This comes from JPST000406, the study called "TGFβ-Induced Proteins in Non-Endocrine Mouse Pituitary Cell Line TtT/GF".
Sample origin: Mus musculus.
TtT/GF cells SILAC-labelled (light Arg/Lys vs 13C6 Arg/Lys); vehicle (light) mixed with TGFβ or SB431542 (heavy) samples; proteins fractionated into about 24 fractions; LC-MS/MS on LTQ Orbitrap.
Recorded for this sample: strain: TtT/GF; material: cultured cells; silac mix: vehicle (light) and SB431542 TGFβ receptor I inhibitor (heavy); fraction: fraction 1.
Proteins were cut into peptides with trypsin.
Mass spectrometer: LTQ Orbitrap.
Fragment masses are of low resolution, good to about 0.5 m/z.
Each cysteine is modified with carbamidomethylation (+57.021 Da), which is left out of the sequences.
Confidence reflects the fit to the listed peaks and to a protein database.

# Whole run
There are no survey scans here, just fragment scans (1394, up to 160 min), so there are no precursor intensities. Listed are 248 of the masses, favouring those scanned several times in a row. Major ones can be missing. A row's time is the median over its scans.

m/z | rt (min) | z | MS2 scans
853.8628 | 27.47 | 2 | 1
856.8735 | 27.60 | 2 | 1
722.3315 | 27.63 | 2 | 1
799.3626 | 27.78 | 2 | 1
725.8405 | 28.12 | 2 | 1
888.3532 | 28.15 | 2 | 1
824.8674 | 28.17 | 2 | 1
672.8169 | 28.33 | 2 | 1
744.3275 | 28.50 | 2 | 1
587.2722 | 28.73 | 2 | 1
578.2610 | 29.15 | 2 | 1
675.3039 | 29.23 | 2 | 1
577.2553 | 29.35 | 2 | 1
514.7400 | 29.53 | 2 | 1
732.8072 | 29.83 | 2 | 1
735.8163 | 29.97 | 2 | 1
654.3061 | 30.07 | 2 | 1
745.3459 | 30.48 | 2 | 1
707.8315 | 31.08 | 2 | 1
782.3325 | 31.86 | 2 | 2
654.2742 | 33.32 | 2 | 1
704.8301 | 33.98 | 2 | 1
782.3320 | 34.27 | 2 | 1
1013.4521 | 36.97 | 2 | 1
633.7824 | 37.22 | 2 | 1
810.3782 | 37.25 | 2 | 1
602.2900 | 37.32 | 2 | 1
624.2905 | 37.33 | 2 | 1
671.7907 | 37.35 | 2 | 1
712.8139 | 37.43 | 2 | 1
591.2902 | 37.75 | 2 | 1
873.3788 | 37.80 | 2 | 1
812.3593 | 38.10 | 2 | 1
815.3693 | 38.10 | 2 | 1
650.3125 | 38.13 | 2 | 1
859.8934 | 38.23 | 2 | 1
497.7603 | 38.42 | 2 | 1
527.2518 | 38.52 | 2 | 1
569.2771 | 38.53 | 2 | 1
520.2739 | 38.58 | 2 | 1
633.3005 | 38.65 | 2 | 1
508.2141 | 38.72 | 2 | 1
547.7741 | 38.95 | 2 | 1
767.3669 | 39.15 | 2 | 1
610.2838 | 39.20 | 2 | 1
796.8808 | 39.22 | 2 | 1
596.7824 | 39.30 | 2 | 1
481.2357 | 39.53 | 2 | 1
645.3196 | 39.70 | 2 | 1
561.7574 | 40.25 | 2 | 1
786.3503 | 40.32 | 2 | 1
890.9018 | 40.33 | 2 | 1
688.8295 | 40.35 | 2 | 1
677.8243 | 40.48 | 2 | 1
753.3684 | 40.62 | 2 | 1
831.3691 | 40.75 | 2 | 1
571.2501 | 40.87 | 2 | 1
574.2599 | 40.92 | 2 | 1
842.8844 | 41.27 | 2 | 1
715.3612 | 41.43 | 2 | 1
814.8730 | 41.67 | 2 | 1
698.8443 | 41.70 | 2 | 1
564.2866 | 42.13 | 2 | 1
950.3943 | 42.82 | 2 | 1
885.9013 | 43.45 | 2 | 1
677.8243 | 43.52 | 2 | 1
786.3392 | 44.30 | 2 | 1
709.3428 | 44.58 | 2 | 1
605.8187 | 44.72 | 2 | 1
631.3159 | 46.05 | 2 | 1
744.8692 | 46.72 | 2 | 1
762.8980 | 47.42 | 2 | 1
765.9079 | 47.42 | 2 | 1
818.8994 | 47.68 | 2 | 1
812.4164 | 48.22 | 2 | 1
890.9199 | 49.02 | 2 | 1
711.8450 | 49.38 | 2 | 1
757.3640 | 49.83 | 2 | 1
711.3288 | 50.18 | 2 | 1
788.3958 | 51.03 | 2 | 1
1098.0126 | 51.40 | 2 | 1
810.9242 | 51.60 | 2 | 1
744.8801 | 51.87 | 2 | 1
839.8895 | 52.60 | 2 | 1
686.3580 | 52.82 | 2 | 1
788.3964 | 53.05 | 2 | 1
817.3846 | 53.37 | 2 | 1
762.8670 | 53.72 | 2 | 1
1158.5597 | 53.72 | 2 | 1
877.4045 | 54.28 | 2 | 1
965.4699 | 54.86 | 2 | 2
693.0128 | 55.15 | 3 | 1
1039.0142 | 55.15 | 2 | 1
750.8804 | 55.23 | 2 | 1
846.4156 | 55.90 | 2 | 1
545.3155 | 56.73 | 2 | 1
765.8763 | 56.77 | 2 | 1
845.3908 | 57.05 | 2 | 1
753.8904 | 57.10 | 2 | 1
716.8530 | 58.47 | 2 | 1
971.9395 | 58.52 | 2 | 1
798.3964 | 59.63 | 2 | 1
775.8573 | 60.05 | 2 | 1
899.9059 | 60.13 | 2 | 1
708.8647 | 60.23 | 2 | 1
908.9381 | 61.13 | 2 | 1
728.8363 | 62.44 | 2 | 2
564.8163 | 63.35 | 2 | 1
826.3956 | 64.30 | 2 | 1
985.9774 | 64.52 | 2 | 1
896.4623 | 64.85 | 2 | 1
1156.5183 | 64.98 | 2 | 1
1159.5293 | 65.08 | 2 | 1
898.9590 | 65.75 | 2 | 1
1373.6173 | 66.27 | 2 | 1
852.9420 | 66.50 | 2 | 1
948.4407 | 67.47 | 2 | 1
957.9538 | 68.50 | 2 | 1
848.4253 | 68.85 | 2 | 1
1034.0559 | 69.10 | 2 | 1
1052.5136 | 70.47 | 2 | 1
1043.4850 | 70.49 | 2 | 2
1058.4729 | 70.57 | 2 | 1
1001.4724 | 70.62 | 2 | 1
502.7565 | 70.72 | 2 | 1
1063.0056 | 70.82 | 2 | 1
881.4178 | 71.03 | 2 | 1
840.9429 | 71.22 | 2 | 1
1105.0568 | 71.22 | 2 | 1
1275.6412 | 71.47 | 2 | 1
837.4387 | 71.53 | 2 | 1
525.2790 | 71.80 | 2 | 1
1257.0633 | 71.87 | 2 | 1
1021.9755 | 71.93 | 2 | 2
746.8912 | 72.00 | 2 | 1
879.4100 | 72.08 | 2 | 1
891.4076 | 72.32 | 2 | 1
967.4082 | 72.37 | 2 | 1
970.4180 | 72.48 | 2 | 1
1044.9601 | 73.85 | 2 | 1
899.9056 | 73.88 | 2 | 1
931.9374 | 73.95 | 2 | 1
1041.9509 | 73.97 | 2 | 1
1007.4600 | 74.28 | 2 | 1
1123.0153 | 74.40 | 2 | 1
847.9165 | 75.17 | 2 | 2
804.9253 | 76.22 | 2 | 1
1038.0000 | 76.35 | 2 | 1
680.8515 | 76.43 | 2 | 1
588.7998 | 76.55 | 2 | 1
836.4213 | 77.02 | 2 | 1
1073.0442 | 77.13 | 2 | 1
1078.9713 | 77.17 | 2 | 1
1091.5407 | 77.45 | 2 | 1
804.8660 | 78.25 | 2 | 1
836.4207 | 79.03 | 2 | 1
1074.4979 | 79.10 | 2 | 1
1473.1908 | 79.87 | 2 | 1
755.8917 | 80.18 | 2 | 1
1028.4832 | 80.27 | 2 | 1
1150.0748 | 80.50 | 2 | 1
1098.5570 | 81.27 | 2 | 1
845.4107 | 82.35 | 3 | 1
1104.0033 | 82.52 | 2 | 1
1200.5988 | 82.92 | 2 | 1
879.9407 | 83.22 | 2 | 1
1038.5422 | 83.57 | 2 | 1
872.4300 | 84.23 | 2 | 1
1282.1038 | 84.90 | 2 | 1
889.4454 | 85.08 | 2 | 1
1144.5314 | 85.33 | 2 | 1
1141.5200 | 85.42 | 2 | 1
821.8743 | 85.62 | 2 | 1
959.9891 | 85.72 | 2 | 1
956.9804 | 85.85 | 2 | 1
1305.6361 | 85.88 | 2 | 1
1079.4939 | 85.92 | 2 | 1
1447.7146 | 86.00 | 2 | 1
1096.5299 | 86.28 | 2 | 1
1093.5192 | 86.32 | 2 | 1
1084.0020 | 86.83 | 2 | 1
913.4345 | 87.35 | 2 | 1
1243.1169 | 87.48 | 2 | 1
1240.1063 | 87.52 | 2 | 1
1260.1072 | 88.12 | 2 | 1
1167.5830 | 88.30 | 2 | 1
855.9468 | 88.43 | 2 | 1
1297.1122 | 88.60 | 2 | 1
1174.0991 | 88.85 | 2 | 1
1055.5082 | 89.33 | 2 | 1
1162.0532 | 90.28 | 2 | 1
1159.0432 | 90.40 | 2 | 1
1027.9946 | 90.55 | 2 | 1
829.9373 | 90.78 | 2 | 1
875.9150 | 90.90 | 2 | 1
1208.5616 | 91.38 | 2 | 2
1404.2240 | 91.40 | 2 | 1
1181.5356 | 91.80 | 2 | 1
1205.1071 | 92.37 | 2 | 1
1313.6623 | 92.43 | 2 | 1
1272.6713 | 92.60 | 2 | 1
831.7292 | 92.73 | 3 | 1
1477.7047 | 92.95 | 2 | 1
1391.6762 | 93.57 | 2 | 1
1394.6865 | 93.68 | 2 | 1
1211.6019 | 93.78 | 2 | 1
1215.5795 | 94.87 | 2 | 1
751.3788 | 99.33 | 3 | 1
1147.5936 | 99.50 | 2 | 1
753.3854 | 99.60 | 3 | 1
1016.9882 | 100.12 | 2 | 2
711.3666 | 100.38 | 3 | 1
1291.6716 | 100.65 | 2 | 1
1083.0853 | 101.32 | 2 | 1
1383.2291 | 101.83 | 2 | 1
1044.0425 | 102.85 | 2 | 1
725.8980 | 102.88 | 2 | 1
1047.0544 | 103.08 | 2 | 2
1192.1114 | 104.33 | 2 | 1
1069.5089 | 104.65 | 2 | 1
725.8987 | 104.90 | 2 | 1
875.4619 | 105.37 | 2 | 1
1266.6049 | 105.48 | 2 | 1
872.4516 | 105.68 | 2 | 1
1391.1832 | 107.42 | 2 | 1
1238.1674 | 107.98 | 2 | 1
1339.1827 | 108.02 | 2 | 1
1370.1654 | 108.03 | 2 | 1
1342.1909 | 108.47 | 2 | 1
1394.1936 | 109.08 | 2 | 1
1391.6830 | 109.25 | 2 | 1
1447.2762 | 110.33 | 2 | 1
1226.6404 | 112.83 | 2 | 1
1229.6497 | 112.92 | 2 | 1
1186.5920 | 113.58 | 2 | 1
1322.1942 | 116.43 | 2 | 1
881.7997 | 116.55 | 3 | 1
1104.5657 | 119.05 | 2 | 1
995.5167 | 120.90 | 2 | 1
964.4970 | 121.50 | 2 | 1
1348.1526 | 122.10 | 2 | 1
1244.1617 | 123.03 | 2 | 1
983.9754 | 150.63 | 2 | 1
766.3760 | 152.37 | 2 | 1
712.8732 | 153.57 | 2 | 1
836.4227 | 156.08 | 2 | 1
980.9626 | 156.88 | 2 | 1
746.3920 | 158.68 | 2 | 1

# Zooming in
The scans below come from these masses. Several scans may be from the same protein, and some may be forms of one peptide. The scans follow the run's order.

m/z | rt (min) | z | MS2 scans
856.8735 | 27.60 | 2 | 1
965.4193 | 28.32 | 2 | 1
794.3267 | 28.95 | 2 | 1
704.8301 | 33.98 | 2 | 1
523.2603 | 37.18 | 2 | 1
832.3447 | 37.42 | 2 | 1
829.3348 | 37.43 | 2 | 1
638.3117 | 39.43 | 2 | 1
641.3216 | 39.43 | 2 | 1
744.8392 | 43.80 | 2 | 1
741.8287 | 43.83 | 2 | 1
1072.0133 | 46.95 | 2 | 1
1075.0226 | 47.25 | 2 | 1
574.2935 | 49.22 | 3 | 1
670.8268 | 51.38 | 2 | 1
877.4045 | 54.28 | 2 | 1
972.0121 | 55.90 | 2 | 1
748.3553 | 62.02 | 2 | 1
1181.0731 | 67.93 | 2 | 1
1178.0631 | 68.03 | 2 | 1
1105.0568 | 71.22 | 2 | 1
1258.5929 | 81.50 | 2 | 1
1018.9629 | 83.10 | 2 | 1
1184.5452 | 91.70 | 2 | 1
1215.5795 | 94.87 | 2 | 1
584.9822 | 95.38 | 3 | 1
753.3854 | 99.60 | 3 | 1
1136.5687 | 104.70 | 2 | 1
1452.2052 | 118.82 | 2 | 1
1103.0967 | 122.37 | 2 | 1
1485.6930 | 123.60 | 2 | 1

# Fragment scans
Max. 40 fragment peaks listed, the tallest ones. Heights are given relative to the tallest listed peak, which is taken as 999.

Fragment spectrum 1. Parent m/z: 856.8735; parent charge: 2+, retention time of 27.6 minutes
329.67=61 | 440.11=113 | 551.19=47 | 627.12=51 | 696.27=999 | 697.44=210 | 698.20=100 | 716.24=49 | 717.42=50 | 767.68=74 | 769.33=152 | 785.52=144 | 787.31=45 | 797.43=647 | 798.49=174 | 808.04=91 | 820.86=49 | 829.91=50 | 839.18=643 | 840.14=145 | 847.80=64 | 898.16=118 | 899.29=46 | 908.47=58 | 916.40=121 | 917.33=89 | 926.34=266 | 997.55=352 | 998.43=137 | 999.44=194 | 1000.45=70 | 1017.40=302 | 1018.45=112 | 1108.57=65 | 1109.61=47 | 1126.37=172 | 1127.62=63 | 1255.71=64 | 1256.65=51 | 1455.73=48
Possible peptides:
1. EQEAEEAETPSTEEK[Label:13C(6)]: high, 99%
Fragment matches:
  440.11 b4-H2O
  696.27 y6
  697.44 y6 13C
  716.24 b6
  769.33 b7-H2O
  787.31 b7
  797.43 y7
  798.49 y7 13C
  847.80 parent-H2O²⁺
  898.16 b8-H2O
  908.47 y8-H2O
  916.40 b8
  917.33 b8 13C
  926.34 y8
  997.55 y9
  998.43 y9 13C
  999.44 b9-H2O
  1017.40 b9
  1018.45 b9 13C
  1108.57 y10-H2O
  1126.37 y10
  1255.71 y11
  1256.65 y11 13C
  1455.73 y13

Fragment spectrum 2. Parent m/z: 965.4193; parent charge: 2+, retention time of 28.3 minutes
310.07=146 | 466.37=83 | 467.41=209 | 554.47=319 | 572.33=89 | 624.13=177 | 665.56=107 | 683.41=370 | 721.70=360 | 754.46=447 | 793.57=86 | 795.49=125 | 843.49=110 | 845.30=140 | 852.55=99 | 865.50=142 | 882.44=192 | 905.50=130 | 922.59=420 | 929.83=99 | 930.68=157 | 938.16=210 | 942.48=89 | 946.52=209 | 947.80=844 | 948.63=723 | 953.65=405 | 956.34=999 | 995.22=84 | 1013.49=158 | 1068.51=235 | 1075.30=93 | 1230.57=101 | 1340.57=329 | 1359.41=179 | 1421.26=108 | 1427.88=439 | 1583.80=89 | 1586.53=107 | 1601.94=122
Possible peptides:
1. QLSSSSGNTDAQAEEDER[Label:13C(6)]: high, 99%
Fragment matches:
  310.07 y2
  554.47 y4
  572.33 b6-H2O
  683.41 y5
  754.46 y6
  845.30 y16²⁺ or b9-NH3
  865.50 y7-NH3
  882.44 y7
  953.65 y8
  956.34 parent-H2O²⁺
  1068.51 y9
  1230.57 b13-NH3
  1340.57 y12
  1427.88 y13
  1583.80 y15-H2O
  1601.94 y15

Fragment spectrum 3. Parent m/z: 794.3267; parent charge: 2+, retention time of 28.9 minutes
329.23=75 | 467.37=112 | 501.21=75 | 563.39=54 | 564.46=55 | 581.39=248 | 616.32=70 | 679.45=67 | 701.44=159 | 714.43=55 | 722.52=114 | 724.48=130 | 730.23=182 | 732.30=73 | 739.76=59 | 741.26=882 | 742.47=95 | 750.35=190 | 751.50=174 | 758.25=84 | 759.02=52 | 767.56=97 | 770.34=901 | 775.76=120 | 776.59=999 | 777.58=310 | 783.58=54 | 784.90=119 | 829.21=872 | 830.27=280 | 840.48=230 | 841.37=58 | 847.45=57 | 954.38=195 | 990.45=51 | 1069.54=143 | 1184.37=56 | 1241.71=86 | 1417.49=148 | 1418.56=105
Possible peptides:
1. EGCGDDNVCNSNLK[Label:13C(6)]: high, 99%
Fragment matches:
  329.23 b3-H2O
  467.37 y4
  501.21 b5-H2O
  563.39 y5-H2O
  564.46 y5-NH3
  581.39 y5
  616.32 b6-H2O
  701.44 y12²⁺
  730.23 b7-H2O
  741.26 y6
  840.48 y7
  841.37 y7 13C
  847.45 b8
  954.38 y8
  990.45 b9-NH3
  1069.54 y9
  1241.71 y11
  1417.49 b13-H2O

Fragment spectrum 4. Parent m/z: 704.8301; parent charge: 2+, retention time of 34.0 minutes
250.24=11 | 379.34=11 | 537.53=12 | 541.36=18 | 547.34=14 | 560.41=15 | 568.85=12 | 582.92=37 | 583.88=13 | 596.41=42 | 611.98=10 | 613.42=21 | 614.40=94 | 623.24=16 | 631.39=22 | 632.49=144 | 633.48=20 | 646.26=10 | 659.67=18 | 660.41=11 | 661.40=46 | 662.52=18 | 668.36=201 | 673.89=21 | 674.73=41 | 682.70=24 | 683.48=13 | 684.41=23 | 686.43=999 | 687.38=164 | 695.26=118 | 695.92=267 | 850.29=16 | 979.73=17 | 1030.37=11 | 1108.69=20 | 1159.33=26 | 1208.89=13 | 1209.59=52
Possible peptides:
1. AQTEEDDLQEPK[Label:13C(6)]: fairly high, 90%
Fragment matches:
  379.34 y3
  596.41 y10-H2O²⁺
  695.92 parent-H2O²⁺
  1108.69 y9
  1159.33 b10
  1209.59 y10

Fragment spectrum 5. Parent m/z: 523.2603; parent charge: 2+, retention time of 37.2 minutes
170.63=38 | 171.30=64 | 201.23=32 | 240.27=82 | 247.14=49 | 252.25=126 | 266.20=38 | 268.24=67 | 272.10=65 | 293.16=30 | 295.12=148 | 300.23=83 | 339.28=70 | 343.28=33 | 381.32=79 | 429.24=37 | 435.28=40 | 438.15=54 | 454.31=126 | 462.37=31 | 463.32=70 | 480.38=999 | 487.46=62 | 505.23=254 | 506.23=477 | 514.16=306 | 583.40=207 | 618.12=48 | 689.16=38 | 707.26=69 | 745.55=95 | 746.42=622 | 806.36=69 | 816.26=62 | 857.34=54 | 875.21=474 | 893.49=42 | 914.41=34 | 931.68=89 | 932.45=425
Possible peptides:
1. LGEYEDVSK[Label:13C(6)]: high, 99%
Fragment matches:
  171.30 b2
  240.27 y2
  300.23 b3
  339.28 y3
  435.28 a4
  454.31 y4
  463.32 b4
  514.16 parent-H2O²⁺
  583.40 y5
  707.26 b6
  746.42 y6
  806.36 b7
  857.34 y7-H2O
  893.49 b8
  914.41 y8-H2O
  932.45 y8

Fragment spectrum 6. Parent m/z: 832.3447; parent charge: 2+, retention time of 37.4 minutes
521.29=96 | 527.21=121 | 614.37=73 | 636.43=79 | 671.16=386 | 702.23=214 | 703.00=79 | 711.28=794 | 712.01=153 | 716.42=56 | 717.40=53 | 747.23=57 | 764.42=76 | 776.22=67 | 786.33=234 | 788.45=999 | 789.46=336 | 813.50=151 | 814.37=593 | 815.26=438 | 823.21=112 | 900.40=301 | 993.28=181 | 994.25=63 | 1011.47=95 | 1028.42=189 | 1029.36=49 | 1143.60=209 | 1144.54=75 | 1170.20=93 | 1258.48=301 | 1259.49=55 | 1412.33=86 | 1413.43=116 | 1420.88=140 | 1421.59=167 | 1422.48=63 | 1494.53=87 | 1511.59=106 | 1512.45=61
Possible peptides:
1. IEYDDQNDGSCDVK[Label:13C(6)]: high, 99%
Fragment matches:
  521.29 b4
  527.21 y4
  614.37 y5
  636.43 b5
  671.16 y6
  702.23 y12-H2O²⁺
  711.28 y12²⁺
  747.23 b6-NH3
  764.42 b6
  786.33 y7
  823.21 parent-H2O²⁺
  900.40 y8
  993.28 b8
  994.25 b8 13C
  1011.47 y9-NH3
  1028.42 y9
  1029.36 y9 13C
  1143.60 y10
  1144.54 y10 13C
  1258.48 y11
  1259.49 y11 13C
  1412.33 b12
  1421.59 y12
  1422.48 y12 13C
  1494.53 b13-NH3
  1511.59 b13
  1512.45 b13 13C

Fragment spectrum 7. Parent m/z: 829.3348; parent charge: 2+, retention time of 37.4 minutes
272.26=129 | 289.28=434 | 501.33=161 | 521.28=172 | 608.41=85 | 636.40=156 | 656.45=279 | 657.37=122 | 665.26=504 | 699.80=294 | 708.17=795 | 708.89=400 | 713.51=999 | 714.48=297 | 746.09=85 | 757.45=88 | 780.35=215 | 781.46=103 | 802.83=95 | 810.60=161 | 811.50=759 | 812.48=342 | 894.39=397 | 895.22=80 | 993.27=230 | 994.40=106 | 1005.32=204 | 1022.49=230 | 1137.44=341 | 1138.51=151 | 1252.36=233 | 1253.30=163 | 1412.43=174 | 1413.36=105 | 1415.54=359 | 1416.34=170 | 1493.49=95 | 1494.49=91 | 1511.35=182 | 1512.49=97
Compared with scan 6, this peptide measures about 6.02 Da lighter. Shared peaks include that scan's b5, b8 and b12. Moved by the same mass: scan 6's y5 to 608.41, y6 to 665.26, y7 to 780.35, y8 to 894.39, y9 to 1022.49.
Possible peptides:
1. IEYDDQNDGSCDVK: high, 99%
Fragment matches:
  521.28 y4 or b4
  608.41 y5
  636.40 b5
  665.26 y6
  708.17 y12²⁺
  780.35 y7
  781.46 y7 13C
  894.39 y8
  895.22 y8 13C
  993.27 b8
  994.40 b8 13C
  1005.32 y9-NH3
  1022.49 y9
  1137.44 y10
  1138.51 y10 13C
  1252.36 y11
  1253.30 y11 13C
  1412.43 b12
  1413.36 b12 13C
  1415.54 y12
  1416.34 y12 13C
  1493.49 b13-H2O

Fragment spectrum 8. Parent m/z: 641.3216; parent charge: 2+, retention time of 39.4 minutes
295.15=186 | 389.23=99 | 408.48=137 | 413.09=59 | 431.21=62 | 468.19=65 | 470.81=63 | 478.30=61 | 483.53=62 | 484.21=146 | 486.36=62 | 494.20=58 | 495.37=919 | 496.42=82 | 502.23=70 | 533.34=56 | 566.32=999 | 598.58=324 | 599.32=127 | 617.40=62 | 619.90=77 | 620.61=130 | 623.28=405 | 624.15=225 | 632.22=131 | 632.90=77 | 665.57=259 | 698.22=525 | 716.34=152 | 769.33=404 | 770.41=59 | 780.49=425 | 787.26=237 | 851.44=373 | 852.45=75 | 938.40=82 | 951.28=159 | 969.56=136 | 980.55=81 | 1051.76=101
Possible peptides:
1. ETAEADVASLNR[Label:13C(6)]: high, 99%
Fragment matches:
  295.15 y2
  408.48 y3
  413.09 b4-H2O
  431.21 b4
  478.30 y4-NH3
  484.21 b5-H2O
  495.37 y4
  496.42 y4 13C
  502.23 b5
  566.32 y5
  599.32 b6-H2O
  617.40 b6
  632.22 parent-H2O²⁺
  665.57 y6
  698.22 b7-H2O
  716.34 b7
  769.33 b8-H2O
  770.41 b8-H2O 13C
  780.49 y7
  787.26 b8
  851.44 y8
  852.45 y8 13C
  969.56 b10-H2O
  980.55 y9
  1051.76 y10

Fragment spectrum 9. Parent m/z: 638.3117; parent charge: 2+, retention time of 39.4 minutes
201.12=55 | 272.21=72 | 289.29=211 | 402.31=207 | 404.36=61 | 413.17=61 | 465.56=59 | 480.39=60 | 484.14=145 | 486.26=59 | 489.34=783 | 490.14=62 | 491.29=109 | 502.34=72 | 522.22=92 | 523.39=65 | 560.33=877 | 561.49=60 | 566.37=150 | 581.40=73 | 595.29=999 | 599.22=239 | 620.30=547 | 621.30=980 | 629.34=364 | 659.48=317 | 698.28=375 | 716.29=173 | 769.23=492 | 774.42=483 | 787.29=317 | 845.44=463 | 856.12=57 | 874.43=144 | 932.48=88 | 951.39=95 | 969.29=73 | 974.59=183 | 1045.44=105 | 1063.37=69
Compared with scan 8, the neutral mass is about 6.02 Da lighter. The peaks in common include scan 8's b5, b7 and b8. Moved by the same mass: that scan's y2 to 289.29, y3 to 402.31, y4 to 489.34, y5 to 560.33, y6 to 659.48.
Possible peptides:
1. ETAEADVASLNR: high, 99%
Fragment matches:
  272.21 y2-NH3
  289.29 y2
  402.31 y3
  413.17 b4-H2O
  484.14 b5-H2O
  489.34 y4
  490.14 y4 13C
  502.34 b5
  560.33 y5
  561.49 y5 13C
  599.22 b6-H2O
  629.34 parent-H2O²⁺
  659.48 y6
  698.28 b7-H2O
  716.29 b7
  774.42 y7
  787.29 b8
  845.44 y8
  874.43 b9
  974.59 y9
  1045.44 y10

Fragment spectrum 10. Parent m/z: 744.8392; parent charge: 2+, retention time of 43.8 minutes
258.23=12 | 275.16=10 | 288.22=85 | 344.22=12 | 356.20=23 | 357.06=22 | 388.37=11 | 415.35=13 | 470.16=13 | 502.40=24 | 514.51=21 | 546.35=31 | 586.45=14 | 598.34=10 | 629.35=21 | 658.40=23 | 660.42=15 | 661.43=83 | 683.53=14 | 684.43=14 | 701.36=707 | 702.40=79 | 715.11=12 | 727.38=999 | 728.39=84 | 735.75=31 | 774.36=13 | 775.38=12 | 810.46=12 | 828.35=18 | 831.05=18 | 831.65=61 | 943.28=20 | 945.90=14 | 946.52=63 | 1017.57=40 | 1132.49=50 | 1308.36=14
Possible peptides:
1. VGAEDADGIDMAYR[Label:13C(6)]: fairly high, 90%
Fragment matches:
  344.22 y2
  415.35 y3
  546.35 y4
  658.40 b7
  661.43 y5
  831.65 y7
  943.28 b10
  946.52 y8
  1017.57 y9
  1132.49 y10

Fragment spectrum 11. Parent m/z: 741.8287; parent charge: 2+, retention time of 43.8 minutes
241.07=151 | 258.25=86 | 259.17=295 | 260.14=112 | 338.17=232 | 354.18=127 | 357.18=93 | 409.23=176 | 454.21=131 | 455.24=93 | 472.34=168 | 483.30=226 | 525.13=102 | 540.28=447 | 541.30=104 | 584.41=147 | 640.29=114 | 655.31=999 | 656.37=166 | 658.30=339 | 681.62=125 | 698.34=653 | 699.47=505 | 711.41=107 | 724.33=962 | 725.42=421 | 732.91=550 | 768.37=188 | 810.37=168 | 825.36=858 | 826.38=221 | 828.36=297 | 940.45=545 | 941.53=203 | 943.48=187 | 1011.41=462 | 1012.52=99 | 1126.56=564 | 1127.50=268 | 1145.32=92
Compared with scan 10, this peptide measures about 6.02 Da lighter. The peaks in common include that scan's b7 and b10. Moved by the same mass: scan 10's y2 to 338.17, y3 to 409.23, y4 to 540.28, y5 to 655.31, y7 to 825.36.
Possible peptides:
1. VGAEDADGIDMAYR: high, 99%
Fragment matches:
  338.17 y2
  357.18 b4
  409.23 y3
  454.21 b5-H2O
  472.34 b5
  540.28 y4
  541.30 y4 13C
  640.29 b7-H2O
  655.31 y5
  656.37 y5 13C
  658.30 b7
  732.91 parent-H2O²⁺
  768.37 y6
  810.37 b9-H2O
  825.36 y7
  826.38 y7 13C
  828.36 b9
  940.45 y8
  941.53 y8 13C
  943.48 b10
  1011.41 y9
  1012.52 y9 13C
  1126.56 y10

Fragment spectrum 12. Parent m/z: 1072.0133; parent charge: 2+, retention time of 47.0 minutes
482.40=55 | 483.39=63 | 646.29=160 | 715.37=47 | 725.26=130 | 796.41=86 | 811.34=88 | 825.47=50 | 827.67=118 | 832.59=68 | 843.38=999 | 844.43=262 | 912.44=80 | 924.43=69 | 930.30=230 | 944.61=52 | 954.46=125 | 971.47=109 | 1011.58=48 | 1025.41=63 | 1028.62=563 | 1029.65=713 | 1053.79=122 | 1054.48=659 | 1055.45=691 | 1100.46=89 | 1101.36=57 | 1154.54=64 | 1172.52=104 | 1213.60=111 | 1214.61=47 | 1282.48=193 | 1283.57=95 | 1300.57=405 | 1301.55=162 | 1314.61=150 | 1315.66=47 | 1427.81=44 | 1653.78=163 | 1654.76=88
Possible peptides:
1. MAGETPELTLEQPPQDASTK: fairly high, 90%
Fragment matches:
  811.34 b8-H2O
  825.47 y8-H2O
  827.67 y15²⁺
  843.38 y8
  844.43 y8 13C
  912.44 b9-H2O
  930.30 b9
  954.46 y9-NH3
  971.47 y9
  1025.41 b10-H2O
  1100.46 y10
  1101.36 y10 13C
  1154.54 b11-H2O
  1172.52 b11
  1213.60 y11
  1214.61 y11 13C
  1282.48 b12-H2O
  1300.57 b12
  1301.55 b12 13C
  1314.61 y12
  1315.66 y12 13C
  1427.81 y13
  1653.78 y15
  1654.76 y15 13C

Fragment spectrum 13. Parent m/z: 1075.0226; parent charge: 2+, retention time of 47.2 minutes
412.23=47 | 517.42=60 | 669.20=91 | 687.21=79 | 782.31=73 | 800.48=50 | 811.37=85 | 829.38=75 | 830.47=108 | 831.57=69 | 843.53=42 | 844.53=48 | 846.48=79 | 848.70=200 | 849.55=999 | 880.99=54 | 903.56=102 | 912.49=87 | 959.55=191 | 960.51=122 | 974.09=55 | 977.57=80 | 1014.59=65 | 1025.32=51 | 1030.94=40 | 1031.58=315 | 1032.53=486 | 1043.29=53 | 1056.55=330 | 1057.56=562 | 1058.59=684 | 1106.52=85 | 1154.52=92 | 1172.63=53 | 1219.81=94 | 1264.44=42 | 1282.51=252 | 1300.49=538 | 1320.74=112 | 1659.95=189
Compared with scan 12, the neutral mass is about 6.02 Da heavier. Recurring here: that scan's b11 and b12. Shifted by that mass: that scan's y8 to 849.55, y9 to 977.57, y10 to 1106.52, y11 to 1219.81, y12 to 1320.74.
Possible peptides:
1. MAGETPELTLEQPPQDASTK[Label:13C(6)]: high, 99%
Fragment matches:
  412.23 y4
  782.31 y14²⁺
  811.37 b8-H2O
  829.38 b8
  830.47 y15²⁺
  849.55 y8
  880.99 y16²⁺
  912.49 b9-H2O
  959.55 y9-H2O
  960.51 y9-H2O 13C
  974.09 y18²⁺
  977.57 y9
  1106.52 y10
  1154.52 b11-H2O
  1172.63 b11
  1219.81 y11
  1282.51 b12-H2O
  1300.49 b12
  1320.74 y12
  1659.95 y15

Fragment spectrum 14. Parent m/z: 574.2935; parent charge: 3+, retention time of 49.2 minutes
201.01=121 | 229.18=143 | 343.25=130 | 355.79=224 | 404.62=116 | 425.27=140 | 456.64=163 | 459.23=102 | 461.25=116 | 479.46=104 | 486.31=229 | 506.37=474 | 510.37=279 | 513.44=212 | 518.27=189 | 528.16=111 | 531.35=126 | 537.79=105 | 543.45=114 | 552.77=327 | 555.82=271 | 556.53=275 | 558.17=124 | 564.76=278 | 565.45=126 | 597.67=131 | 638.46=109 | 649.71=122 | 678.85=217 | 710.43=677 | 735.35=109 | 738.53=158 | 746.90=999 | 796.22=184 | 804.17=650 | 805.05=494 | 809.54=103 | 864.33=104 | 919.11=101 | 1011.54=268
Possible peptides:
1. IDDDK[Label:13C(6)]DGFVTVDELK[Label:13C(6)]: high, 99%
Fragment matches:
  229.18 b2
  355.79 y6²⁺
  456.64 b8²⁺
  459.23 b4
  506.37 b9²⁺
  510.37 y4
  564.76 y10²⁺
  710.43 y6
  746.90 y13²⁺
  804.17 y14²⁺
  809.54 y7
  1011.54 b9

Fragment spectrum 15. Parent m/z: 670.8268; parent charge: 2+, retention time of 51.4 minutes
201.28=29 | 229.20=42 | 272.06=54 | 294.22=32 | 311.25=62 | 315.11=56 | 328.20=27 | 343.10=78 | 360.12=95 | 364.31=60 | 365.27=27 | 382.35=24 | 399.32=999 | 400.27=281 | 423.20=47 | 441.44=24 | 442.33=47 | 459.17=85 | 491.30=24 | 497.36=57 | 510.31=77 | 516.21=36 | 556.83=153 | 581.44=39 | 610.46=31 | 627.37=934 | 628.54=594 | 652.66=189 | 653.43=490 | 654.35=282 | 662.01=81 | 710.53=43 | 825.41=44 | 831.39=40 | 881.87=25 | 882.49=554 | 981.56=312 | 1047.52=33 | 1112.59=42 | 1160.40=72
Possible peptides:
1. DLMVGDEASELR[Label:13C(6)]: high, 99%
Fragment matches:
  201.28 a2
  229.20 b2
  294.22 y2
  360.12 b3
  423.20 y3
  459.17 b4
  491.30 y9²⁺
  510.31 y4
  516.21 b5
  556.83 y10²⁺
  581.44 y5
  662.01 parent-H2O²⁺
  710.53 y6
  825.41 y7
  831.39 b8
  882.49 y8
  981.56 y9
  1047.52 b10
  1112.59 y10
  1160.40 b11

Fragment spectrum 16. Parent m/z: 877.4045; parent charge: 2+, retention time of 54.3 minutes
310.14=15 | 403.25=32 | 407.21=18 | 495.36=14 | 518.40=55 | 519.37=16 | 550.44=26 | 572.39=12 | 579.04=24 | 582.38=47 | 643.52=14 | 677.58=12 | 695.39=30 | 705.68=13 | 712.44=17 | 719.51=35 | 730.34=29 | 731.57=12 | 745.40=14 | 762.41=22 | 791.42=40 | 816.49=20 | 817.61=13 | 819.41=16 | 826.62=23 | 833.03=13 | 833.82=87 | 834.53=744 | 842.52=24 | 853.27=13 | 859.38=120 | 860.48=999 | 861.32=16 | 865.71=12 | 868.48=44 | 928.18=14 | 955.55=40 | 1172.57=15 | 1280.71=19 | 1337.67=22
Possible peptides:
1. TAEDGPDLEMLSGQER[Label:13C(6)]: fairly high, 90%
Fragment matches:
  495.36 y4
  582.38 y5
  695.39 y6
  791.42 y14²⁺
  826.62 y7
  868.48 parent-H2O²⁺
  955.55 y8
  1172.57 b11
  1337.67 y12

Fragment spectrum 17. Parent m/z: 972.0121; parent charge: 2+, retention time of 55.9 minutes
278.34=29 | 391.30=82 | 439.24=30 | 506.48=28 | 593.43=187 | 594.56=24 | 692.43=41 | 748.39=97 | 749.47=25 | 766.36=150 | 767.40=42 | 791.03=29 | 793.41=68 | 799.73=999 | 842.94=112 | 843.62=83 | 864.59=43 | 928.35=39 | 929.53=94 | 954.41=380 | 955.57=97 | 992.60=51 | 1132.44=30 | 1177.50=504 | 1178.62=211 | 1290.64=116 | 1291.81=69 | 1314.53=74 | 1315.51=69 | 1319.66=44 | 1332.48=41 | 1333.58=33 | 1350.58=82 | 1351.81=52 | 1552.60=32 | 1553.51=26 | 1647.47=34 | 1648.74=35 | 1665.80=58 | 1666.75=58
Possible peptides:
1. EESPPLIGQQATVSDIPR[Label:13C(6)]: high, 99%
Fragment matches:
  278.34 y2
  391.30 y3
  506.48 y4
  593.43 y5
  594.56 y5 13C
  692.43 y6
  748.39 b7-H2O
  749.47 b7-H2O 13C
  766.36 b7
  767.40 b7 13C
  793.41 y7
  799.73 y15²⁺
  842.94 y16²⁺
  864.59 y8
  992.60 y9
  1132.44 b11-H2O
  1177.50 y11
  1178.62 y11 13C
  1290.64 y12
  1291.81 y12 13C
  1332.48 b13-H2O
  1350.58 b13
  1552.60 b15
  1553.51 b15 13C
  1648.74 b16-NH3
  1665.80 b16

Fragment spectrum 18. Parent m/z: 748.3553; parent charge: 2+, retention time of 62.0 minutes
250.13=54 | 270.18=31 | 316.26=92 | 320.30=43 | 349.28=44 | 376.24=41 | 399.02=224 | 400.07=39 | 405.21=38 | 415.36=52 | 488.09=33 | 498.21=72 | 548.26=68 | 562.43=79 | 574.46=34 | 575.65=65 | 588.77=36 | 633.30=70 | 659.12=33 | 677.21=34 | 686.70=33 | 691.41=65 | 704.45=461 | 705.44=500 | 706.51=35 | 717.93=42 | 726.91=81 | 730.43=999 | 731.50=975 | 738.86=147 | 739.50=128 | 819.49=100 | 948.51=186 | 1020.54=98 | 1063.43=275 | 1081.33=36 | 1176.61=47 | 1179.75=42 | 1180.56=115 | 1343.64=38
Possible peptides:
1. FGDLDEQEFVYK[Label:13C(6)]: high, 99%
Fragment matches:
  316.26 y2
  320.30 b3
  405.21 a4
  548.26 b5
  562.43 y4
  588.77 y9²⁺
  677.21 b6
  691.41 y5
  738.86 parent-H2O²⁺
  819.49 y6
  948.51 y7
  1063.43 b9-H2O or y8
  1081.33 b9
  1176.61 y9
  1180.56 b10
  1343.64 b11

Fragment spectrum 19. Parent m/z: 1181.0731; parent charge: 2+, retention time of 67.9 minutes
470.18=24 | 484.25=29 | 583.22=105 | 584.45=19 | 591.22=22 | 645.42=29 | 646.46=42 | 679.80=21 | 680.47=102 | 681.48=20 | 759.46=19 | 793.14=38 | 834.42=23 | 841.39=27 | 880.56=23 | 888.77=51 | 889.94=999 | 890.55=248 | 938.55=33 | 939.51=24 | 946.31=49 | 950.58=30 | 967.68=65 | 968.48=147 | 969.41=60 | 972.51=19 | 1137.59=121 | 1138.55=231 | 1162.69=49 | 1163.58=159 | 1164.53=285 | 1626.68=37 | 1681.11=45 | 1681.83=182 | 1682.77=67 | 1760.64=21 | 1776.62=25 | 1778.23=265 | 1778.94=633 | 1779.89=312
Possible peptides:
1. AIVDALPPPCESACSLPTDVDK[Label:13C(6)]: fairly high, 90%
Fragment matches:
  470.18 b5
  583.22 y5 or b6
  680.47 b7 or y6
  759.46 b8-H2O
  793.14 y14²⁺
  841.39 y15²⁺
  880.56 y8
  889.94 y16²⁺
  1163.58 b11
  1681.83 y15 or b16
  1778.94 y16 or b17

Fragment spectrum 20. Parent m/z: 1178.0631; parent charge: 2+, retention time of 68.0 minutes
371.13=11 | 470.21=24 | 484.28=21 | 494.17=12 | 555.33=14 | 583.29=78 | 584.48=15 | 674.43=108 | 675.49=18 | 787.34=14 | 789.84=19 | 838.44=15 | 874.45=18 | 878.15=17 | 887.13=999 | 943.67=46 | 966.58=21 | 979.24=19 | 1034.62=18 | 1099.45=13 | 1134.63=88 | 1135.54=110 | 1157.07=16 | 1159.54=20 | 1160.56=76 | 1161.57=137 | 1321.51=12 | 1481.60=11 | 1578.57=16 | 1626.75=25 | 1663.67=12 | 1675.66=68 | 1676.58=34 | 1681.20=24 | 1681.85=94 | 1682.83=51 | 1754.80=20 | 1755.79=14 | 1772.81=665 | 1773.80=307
Possible peptides:
1. AIVDALPPPCESACSLPTDVDK: high, 99%
Fragment matches:
  470.21 b5
  583.29 b6
  584.48 b6 13C
  674.43 y6
  675.49 y6 13C
  887.13 y16²⁺
  943.67 y17²⁺
  1135.54 a11
  1675.66 y15
  1676.58 y15 13C
  1681.85 b16
  1682.83 b16 13C
  1754.80 y16-H2O
  1772.81 y16
  1773.80 y16 13C

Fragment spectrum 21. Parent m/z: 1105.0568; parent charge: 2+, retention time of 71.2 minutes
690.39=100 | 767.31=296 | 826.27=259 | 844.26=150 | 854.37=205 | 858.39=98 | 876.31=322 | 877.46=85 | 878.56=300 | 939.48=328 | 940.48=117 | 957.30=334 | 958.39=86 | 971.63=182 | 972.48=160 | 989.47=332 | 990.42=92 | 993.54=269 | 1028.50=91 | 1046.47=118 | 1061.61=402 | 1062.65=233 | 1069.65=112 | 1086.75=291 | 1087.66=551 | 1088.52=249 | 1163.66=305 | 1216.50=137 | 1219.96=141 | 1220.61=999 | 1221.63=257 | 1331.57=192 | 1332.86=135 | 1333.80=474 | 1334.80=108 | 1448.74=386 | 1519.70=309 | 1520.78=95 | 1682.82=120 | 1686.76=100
Possible peptides:
1. APQETYADIGGLDNQIQEIK[Label:13C(6)]: high, 99%
Fragment matches:
  690.39 b6
  858.39 b8-H2O
  876.31 b8
  877.46 b8 13C
  878.56 y7
  957.30 y17²⁺
  989.47 b9
  990.42 b9 13C
  993.54 y8
  1028.50 b10-H2O
  1046.47 b10
  1069.65 y19²⁺
  1163.66 y10
  1216.50 b12
  1220.61 y11
  1221.63 y11 13C
  1331.57 b13
  1333.80 y12
  1334.80 y12 13C
  1448.74 y13
  1519.70 y14
  1520.78 y14 13C
  1682.82 y15
  1686.76 b16

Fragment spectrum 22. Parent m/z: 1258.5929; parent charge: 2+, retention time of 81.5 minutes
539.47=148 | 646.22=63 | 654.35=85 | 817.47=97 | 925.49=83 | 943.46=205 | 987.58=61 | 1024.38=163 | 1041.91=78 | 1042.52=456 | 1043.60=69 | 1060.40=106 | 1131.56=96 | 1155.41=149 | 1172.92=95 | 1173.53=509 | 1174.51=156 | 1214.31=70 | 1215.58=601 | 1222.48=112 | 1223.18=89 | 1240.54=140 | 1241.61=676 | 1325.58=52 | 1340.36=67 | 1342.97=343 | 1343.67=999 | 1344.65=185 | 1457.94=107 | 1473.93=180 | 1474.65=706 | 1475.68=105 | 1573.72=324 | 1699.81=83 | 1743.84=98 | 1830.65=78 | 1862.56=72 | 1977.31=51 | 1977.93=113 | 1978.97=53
Possible peptides:
1. VLECLASGIVMPDGSGIYDPCEK[Label:13C(6)]: fairly high, 90%
Fragment matches:
  539.47 y4
  654.35 y5
  817.47 y6
  925.49 b9-H2O
  943.46 b9
  987.58 y8
  1024.38 b10-H2O
  1042.52 b10
  1043.60 b10 13C
  1131.56 y10
  1173.53 b11
  1174.51 b11 13C
  1325.58 y12-H2O
  1343.67 y12
  1344.65 y12 13C
  1474.65 y13
  1475.68 y13 13C
  1573.72 y14
  1699.81 b17
  1743.84 y16
  1830.65 y17
  1977.93 b19
  1978.97 b19 13C

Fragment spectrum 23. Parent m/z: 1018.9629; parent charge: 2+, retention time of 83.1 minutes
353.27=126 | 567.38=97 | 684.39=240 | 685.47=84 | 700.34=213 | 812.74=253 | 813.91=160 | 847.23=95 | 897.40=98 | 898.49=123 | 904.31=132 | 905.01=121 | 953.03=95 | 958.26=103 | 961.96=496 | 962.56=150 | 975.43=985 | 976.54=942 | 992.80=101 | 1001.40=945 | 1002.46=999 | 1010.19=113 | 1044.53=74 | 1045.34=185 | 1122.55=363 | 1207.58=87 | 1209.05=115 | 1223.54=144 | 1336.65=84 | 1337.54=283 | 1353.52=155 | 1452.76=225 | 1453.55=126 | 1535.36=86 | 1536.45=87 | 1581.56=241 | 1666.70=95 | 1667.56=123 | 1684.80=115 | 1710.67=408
Possible peptides:
1. NPDEEDNTFYQSLMSLK[Label:13C(6)]: high, 99%
Fragment matches:
  353.27 y3
  684.39 y6
  685.47 y6 13C
  700.34 b6
  897.40 b8-H2O
  953.03 y16-H2O²⁺
  961.96 y16²⁺
  975.43 y8
  1010.19 parent-H2O²⁺
  1044.53 b9-H2O
  1045.34 b9-NH3
  1122.55 y9
  1207.58 b10-H2O
  1223.54 y10
  1337.54 y11
  1353.52 b11
  1452.76 y12
  1581.56 y13
  1666.70 b14-H2O
  1667.56 b14-NH3
  1684.80 b14
  1710.67 y14

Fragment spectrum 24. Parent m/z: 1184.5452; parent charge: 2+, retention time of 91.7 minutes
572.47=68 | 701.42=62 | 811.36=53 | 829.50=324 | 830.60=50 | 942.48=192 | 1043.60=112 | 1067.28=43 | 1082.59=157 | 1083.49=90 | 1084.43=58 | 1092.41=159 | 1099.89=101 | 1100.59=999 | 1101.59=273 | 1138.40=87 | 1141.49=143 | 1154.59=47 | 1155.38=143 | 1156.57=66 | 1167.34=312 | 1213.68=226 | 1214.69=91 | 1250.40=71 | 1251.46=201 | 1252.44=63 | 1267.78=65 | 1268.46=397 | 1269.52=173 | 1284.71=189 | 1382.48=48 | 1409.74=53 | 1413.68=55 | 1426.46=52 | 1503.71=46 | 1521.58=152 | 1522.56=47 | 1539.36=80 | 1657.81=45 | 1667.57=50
Possible peptides:
1. NAFACFDEEAIGTIQEDYLR[Label:13C(6)]: high, 99%
Fragment matches:
  572.47 y4
  701.42 y5
  811.36 y6-H2O
  829.50 y6
  830.60 y6 13C
  942.48 y7
  1043.60 y8
  1067.28 b9-NH3
  1082.59 y9-H2O
  1083.49 y9-H2O 13C
  1084.43 b9
  1092.41 y18²⁺
  1100.59 y9
  1101.59 y9 13C
  1138.40 b10-NH3
  1155.38 b10
  1156.57 b10 13C
  1213.68 y10
  1214.69 y10 13C
  1250.40 b11-H2O
  1251.46 b11-NH3
  1252.44 b11-NH3 13C
  1267.78 y11-NH3
  1268.46 b11
  1269.52 b11 13C
  1284.71 y11
  1413.68 y12
  1521.58 b14-H2O
  1522.56 b14-H2O 13C
  1657.81 y14

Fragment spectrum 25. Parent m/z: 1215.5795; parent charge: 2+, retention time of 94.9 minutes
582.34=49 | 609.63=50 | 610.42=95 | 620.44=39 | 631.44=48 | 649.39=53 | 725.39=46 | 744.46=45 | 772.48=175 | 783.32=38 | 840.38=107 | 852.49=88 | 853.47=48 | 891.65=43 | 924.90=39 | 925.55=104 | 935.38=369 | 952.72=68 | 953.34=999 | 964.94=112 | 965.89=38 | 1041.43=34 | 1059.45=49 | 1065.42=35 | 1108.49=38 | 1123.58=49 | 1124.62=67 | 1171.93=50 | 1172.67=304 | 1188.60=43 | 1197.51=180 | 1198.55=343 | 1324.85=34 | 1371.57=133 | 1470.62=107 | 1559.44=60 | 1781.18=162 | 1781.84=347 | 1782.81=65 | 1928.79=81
Possible peptides:
1. DVSSLFPDVVNCMQTDNLELK[Label:13C(6)]: fairly high, 85%
Fragment matches:
  620.44 y10-H2O²⁺
  631.44 b6-H2O
  649.39 b6
  891.65 y15²⁺
  964.94 y16²⁺
  1041.43 b10-H2O
  1059.45 b10
  1065.42 y18²⁺
  1108.49 y19²⁺
  1371.57 y11
  1470.62 y12
  1781.84 y15
  1782.81 y15 13C
  1928.79 y16

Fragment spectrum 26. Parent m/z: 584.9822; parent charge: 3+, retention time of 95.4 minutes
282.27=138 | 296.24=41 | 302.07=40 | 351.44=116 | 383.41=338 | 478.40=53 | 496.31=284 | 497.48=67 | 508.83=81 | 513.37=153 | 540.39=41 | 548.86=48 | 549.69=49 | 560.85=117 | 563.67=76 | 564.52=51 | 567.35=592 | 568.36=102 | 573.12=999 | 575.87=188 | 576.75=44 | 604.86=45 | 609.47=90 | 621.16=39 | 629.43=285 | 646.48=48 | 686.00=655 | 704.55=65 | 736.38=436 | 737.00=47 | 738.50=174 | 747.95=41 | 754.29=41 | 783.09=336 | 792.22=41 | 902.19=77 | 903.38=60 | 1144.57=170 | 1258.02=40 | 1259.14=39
Possible peptides:
1. GLGTDEDTLIEILTTR[Label:13C(6)]: high, 99%
Fragment matches:
  282.27 y2
  383.41 y3
  478.40 y4-H2O
  496.31 y4
  497.48 y4 13C
  573.12 b11²⁺
  609.47 y5
  629.43 b12²⁺
  646.48 y11-H2O²⁺
  686.00 b13²⁺
  736.38 b14²⁺
  738.50 y6
  783.09 y14-H2O²⁺
  792.22 y14²⁺
  1144.57 b11

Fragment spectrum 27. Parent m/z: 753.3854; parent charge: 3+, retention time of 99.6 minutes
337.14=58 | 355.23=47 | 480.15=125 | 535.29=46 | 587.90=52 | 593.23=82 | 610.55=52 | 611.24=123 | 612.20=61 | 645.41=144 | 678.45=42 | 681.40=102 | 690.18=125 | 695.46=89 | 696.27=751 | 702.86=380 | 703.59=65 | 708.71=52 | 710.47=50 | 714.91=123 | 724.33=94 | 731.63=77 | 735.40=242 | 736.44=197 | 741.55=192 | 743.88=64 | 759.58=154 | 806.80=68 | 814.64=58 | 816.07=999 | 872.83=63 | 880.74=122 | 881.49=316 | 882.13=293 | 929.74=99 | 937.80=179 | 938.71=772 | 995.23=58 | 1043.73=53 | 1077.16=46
Possible peptides:
1. DGPLNMILDDGGDLTNLIHTK[Label:13C(6)]: high, 99%
Fragment matches:
  355.23 a4
  480.15 b5-NH3
  587.90 y11²⁺
  611.24 b6-NH3
  612.20 b6-NH3 13C
  645.41 y12²⁺
  696.27 y19³⁺
  702.86 y13²⁺
  724.33 b7-NH3
  731.63 y6
  741.55 b7
  759.58 y14²⁺
  816.07 y15²⁺
  881.49 y16²⁺
  929.74 y17-H2O²⁺
  938.71 y17²⁺
  995.23 y18²⁺

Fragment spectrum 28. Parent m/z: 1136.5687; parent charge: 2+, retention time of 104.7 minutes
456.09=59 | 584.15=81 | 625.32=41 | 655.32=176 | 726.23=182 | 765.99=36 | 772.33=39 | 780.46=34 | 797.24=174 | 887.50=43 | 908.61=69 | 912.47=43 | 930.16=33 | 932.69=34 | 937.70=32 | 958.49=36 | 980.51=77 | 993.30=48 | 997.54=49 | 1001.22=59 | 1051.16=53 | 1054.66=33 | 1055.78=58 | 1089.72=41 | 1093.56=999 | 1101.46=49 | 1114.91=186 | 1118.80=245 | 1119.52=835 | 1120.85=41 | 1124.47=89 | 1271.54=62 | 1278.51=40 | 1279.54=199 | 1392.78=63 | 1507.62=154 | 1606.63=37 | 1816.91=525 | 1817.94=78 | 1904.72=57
Possible peptides:
1. VEQVPIVDIMFNDFGEASQK[Label:13C(6)]: high, 99%
Fragment matches:
  456.09 b4
  625.32 y6
  772.33 y7
  887.50 y8
  958.49 y17²⁺
  993.30 b9
  1001.22 y9
  1124.47 b10
  1271.54 b11
  1279.54 y11
  1392.78 y12
  1507.62 y13
  1606.63 y14
  1816.91 y16
  1817.94 y16 13C
  1904.72 b17

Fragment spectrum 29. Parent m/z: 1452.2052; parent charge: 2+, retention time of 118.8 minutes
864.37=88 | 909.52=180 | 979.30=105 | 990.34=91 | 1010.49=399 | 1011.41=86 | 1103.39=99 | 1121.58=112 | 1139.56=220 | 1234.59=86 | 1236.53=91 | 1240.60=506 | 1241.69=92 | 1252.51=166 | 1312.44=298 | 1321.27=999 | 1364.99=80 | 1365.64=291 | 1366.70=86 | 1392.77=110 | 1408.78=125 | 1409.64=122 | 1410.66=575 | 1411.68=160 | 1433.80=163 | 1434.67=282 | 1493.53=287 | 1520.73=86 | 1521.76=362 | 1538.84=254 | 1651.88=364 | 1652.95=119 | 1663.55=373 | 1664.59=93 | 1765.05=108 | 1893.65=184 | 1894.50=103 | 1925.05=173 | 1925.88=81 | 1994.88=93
Possible peptides:
1. FDPTQFQDCIIQGLTETGTDLEAVAK[Label:13C(6)]: fairly high, 90%
Fragment matches:
  864.37 b7
  909.52 y9
  979.30 b8
  1010.49 y10
  1011.41 y10 13C
  1121.58 y11-H2O or b9-H2O
  1139.56 y11 or b9
  1234.59 b10-H2O
  1240.60 y12
  1241.69 y12 13C
  1252.51 b10
  1321.27 y24²⁺
  1365.64 b11
  1366.70 b11 13C
  1392.77 y14-H2O
  1410.66 y14
  1411.68 y14 13C
  1493.53 b12
  1520.73 y15-H2O
  1521.76 y15-NH3
  1538.84 y15
  1651.88 y16
  1652.95 y16 13C
  1663.55 b14
  1664.59 b14 13C
  1765.05 y17
  1893.65 b16
  1894.50 b16 13C
  1925.05 y18
  1925.88 y18 13C
  1994.88 b17

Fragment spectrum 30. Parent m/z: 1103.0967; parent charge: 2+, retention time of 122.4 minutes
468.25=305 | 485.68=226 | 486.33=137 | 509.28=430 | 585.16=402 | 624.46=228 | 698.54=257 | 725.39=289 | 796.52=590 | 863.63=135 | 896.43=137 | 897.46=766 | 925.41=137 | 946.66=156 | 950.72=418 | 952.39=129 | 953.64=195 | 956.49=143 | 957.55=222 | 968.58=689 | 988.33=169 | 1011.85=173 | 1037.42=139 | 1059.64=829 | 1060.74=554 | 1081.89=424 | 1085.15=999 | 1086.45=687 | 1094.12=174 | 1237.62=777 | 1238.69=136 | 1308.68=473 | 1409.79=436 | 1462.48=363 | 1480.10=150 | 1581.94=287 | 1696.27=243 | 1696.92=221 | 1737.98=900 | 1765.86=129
Possible peptides:
1. DPAALPALFDLLATATDSQIR[Label:13C(6)]: high, 99%
Fragment matches:
  468.25 b5
  509.28 y4
  624.46 y5
  725.39 y6
  796.52 y7
  896.43 b9
  897.46 y8
  968.58 y9
  1094.12 parent-H2O²⁺
  1237.62 b12
  1238.69 b12 13C
  1308.68 b13
  1409.79 b14
  1581.94 b16
  1696.92 b17
  1737.98 y16
  1765.86 b18-H2O

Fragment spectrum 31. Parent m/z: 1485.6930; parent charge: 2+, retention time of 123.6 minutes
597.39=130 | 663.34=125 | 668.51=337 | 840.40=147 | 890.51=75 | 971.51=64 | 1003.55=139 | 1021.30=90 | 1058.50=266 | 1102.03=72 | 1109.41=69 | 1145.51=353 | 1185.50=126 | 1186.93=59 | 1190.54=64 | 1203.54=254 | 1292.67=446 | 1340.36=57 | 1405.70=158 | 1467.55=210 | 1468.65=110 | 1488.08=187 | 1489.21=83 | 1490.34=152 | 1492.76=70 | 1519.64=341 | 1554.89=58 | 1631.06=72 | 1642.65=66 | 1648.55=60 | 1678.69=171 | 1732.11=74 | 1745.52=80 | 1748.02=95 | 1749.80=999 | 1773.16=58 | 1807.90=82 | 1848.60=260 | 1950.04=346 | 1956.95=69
Possible peptides:
1. YDQATDTILTVTENIFSSMGDAGEMVR[Label:13C(6)]: high, 99%
Fragment matches:
  597.39 y5
  668.51 y6
  840.40 y8
  890.51 b8-H2O
  971.51 y9
  1003.55 b9-H2O
  1021.30 b9
  1058.50 y10
  1145.51 y11
  1203.54 b11-H2O
  1292.67 y12
  1405.70 y13
  1519.64 y14
  1648.55 y15
  1678.69 b15
  1749.80 y16
  1807.90 b16-H2O
  1848.60 y17
  1950.04 y18

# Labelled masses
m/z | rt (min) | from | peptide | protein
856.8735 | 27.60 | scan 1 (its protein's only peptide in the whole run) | EQEAEEAETPSTEEK[Label:13C(6)] | Dcps (rests on one peptide)
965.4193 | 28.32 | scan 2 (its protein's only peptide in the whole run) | QLSSSSGNTDAQAEEDER[Label:13C(6)] | Clip1 (rests on one peptide)
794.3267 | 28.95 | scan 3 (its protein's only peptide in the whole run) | EGCGDDNVCNSNLK[Label:13C(6)] | Itga6 (rests on one peptide)
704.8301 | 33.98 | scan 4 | AQTEEDDLQEPK[Label:13C(6)] | Akap12
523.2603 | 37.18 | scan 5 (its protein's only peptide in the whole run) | LGEYEDVSK[Label:13C(6)] | Tbcb (rests on one peptide)
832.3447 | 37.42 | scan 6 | IEYDDQNDGSCDVK[Label:13C(6)] | Flnb
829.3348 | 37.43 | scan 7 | IEYDDQNDGSCDVK | Flnb
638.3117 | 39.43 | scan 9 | ETAEADVASLNR | a variant or close relative of Tpm1
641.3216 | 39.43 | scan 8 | ETAEADVASLNR[Label:13C(6)] | a variant or close relative of Tpm1
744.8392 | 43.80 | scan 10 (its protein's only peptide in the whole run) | VGAEDADGIDMAYR[Label:13C(6)] | Aars1 (rests on one peptide)
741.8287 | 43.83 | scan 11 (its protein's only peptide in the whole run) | VGAEDADGIDMAYR | Aars1 (rests on one peptide)
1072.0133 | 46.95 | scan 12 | MAGETPELTLEQPPQDASTK | Bax
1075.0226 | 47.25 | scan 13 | MAGETPELTLEQPPQDASTK[Label:13C(6)] | Bax
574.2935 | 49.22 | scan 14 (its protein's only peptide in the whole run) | IDDDK[Label:13C(6)]DGFVTVDELK[Label:13C(6)] | Calu (rests on one peptide)
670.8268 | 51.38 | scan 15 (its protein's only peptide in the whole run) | DLMVGDEASELR[Label:13C(6)] | Actr2 (rests on one peptide)
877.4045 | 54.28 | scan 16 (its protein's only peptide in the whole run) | TAEDGPDLEMLSGQER[Label:13C(6)] | Fkbp8 (rests on one peptide)
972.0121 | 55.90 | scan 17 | EESPPLIGQQATVSDIPR[Label:13C(6)] | Fn1
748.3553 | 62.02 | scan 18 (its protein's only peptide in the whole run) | FGDLDEQEFVYK[Label:13C(6)] | Dock7 (or a close relative) (rests on one peptide)
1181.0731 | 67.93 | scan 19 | AIVDALPPPCESACSLPTDVDK[Label:13C(6)] | Ppa1
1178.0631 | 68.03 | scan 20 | AIVDALPPPCESACSLPTDVDK | Ppa1
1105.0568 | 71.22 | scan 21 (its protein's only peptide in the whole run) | APQETYADIGGLDNQIQEIK[Label:13C(6)] | Psmc1 (rests on one peptide)
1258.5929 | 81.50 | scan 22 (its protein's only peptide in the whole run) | VLECLASGIVMPDGSGIYDPCEK[Label:13C(6)] | Ilf3 (rests on one peptide)
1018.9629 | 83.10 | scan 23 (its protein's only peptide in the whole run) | NPDEEDNTFYQSLMSLK[Label:13C(6)] | Lxn (rests on one peptide)
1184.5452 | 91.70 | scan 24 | NAFACFDEEAIGTIQEDYLR[Label:13C(6)] | Myl12a
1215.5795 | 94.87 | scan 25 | DVSSLFPDVVNCMQTDNLELK[Label:13C(6)] | Ap2b1
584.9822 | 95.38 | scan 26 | GLGTDEDTLIEILTTR[Label:13C(6)] | Anxa1
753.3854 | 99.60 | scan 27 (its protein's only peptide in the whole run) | DGPLNMILDDGGDLTNLIHTK[Label:13C(6)] | Ahcy (rests on one peptide)
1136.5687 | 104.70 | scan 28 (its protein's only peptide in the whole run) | VEQVPIVDIMFNDFGEASQK[Label:13C(6)] | Col5a1 (rests on one peptide)
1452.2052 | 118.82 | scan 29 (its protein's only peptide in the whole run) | FDPTQFQDCIIQGLTETGTDLEAVAK[Label:13C(6)] | Bzw1 (rests on one peptide)
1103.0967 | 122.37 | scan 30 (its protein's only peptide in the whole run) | DPAALPALFDLLATATDSQIR[Label:13C(6)] | Ipo4 (rests on one peptide)
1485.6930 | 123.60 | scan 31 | YDQATDTILTVTENIFSSMGDAGEMVR[Label:13C(6)] | Tln1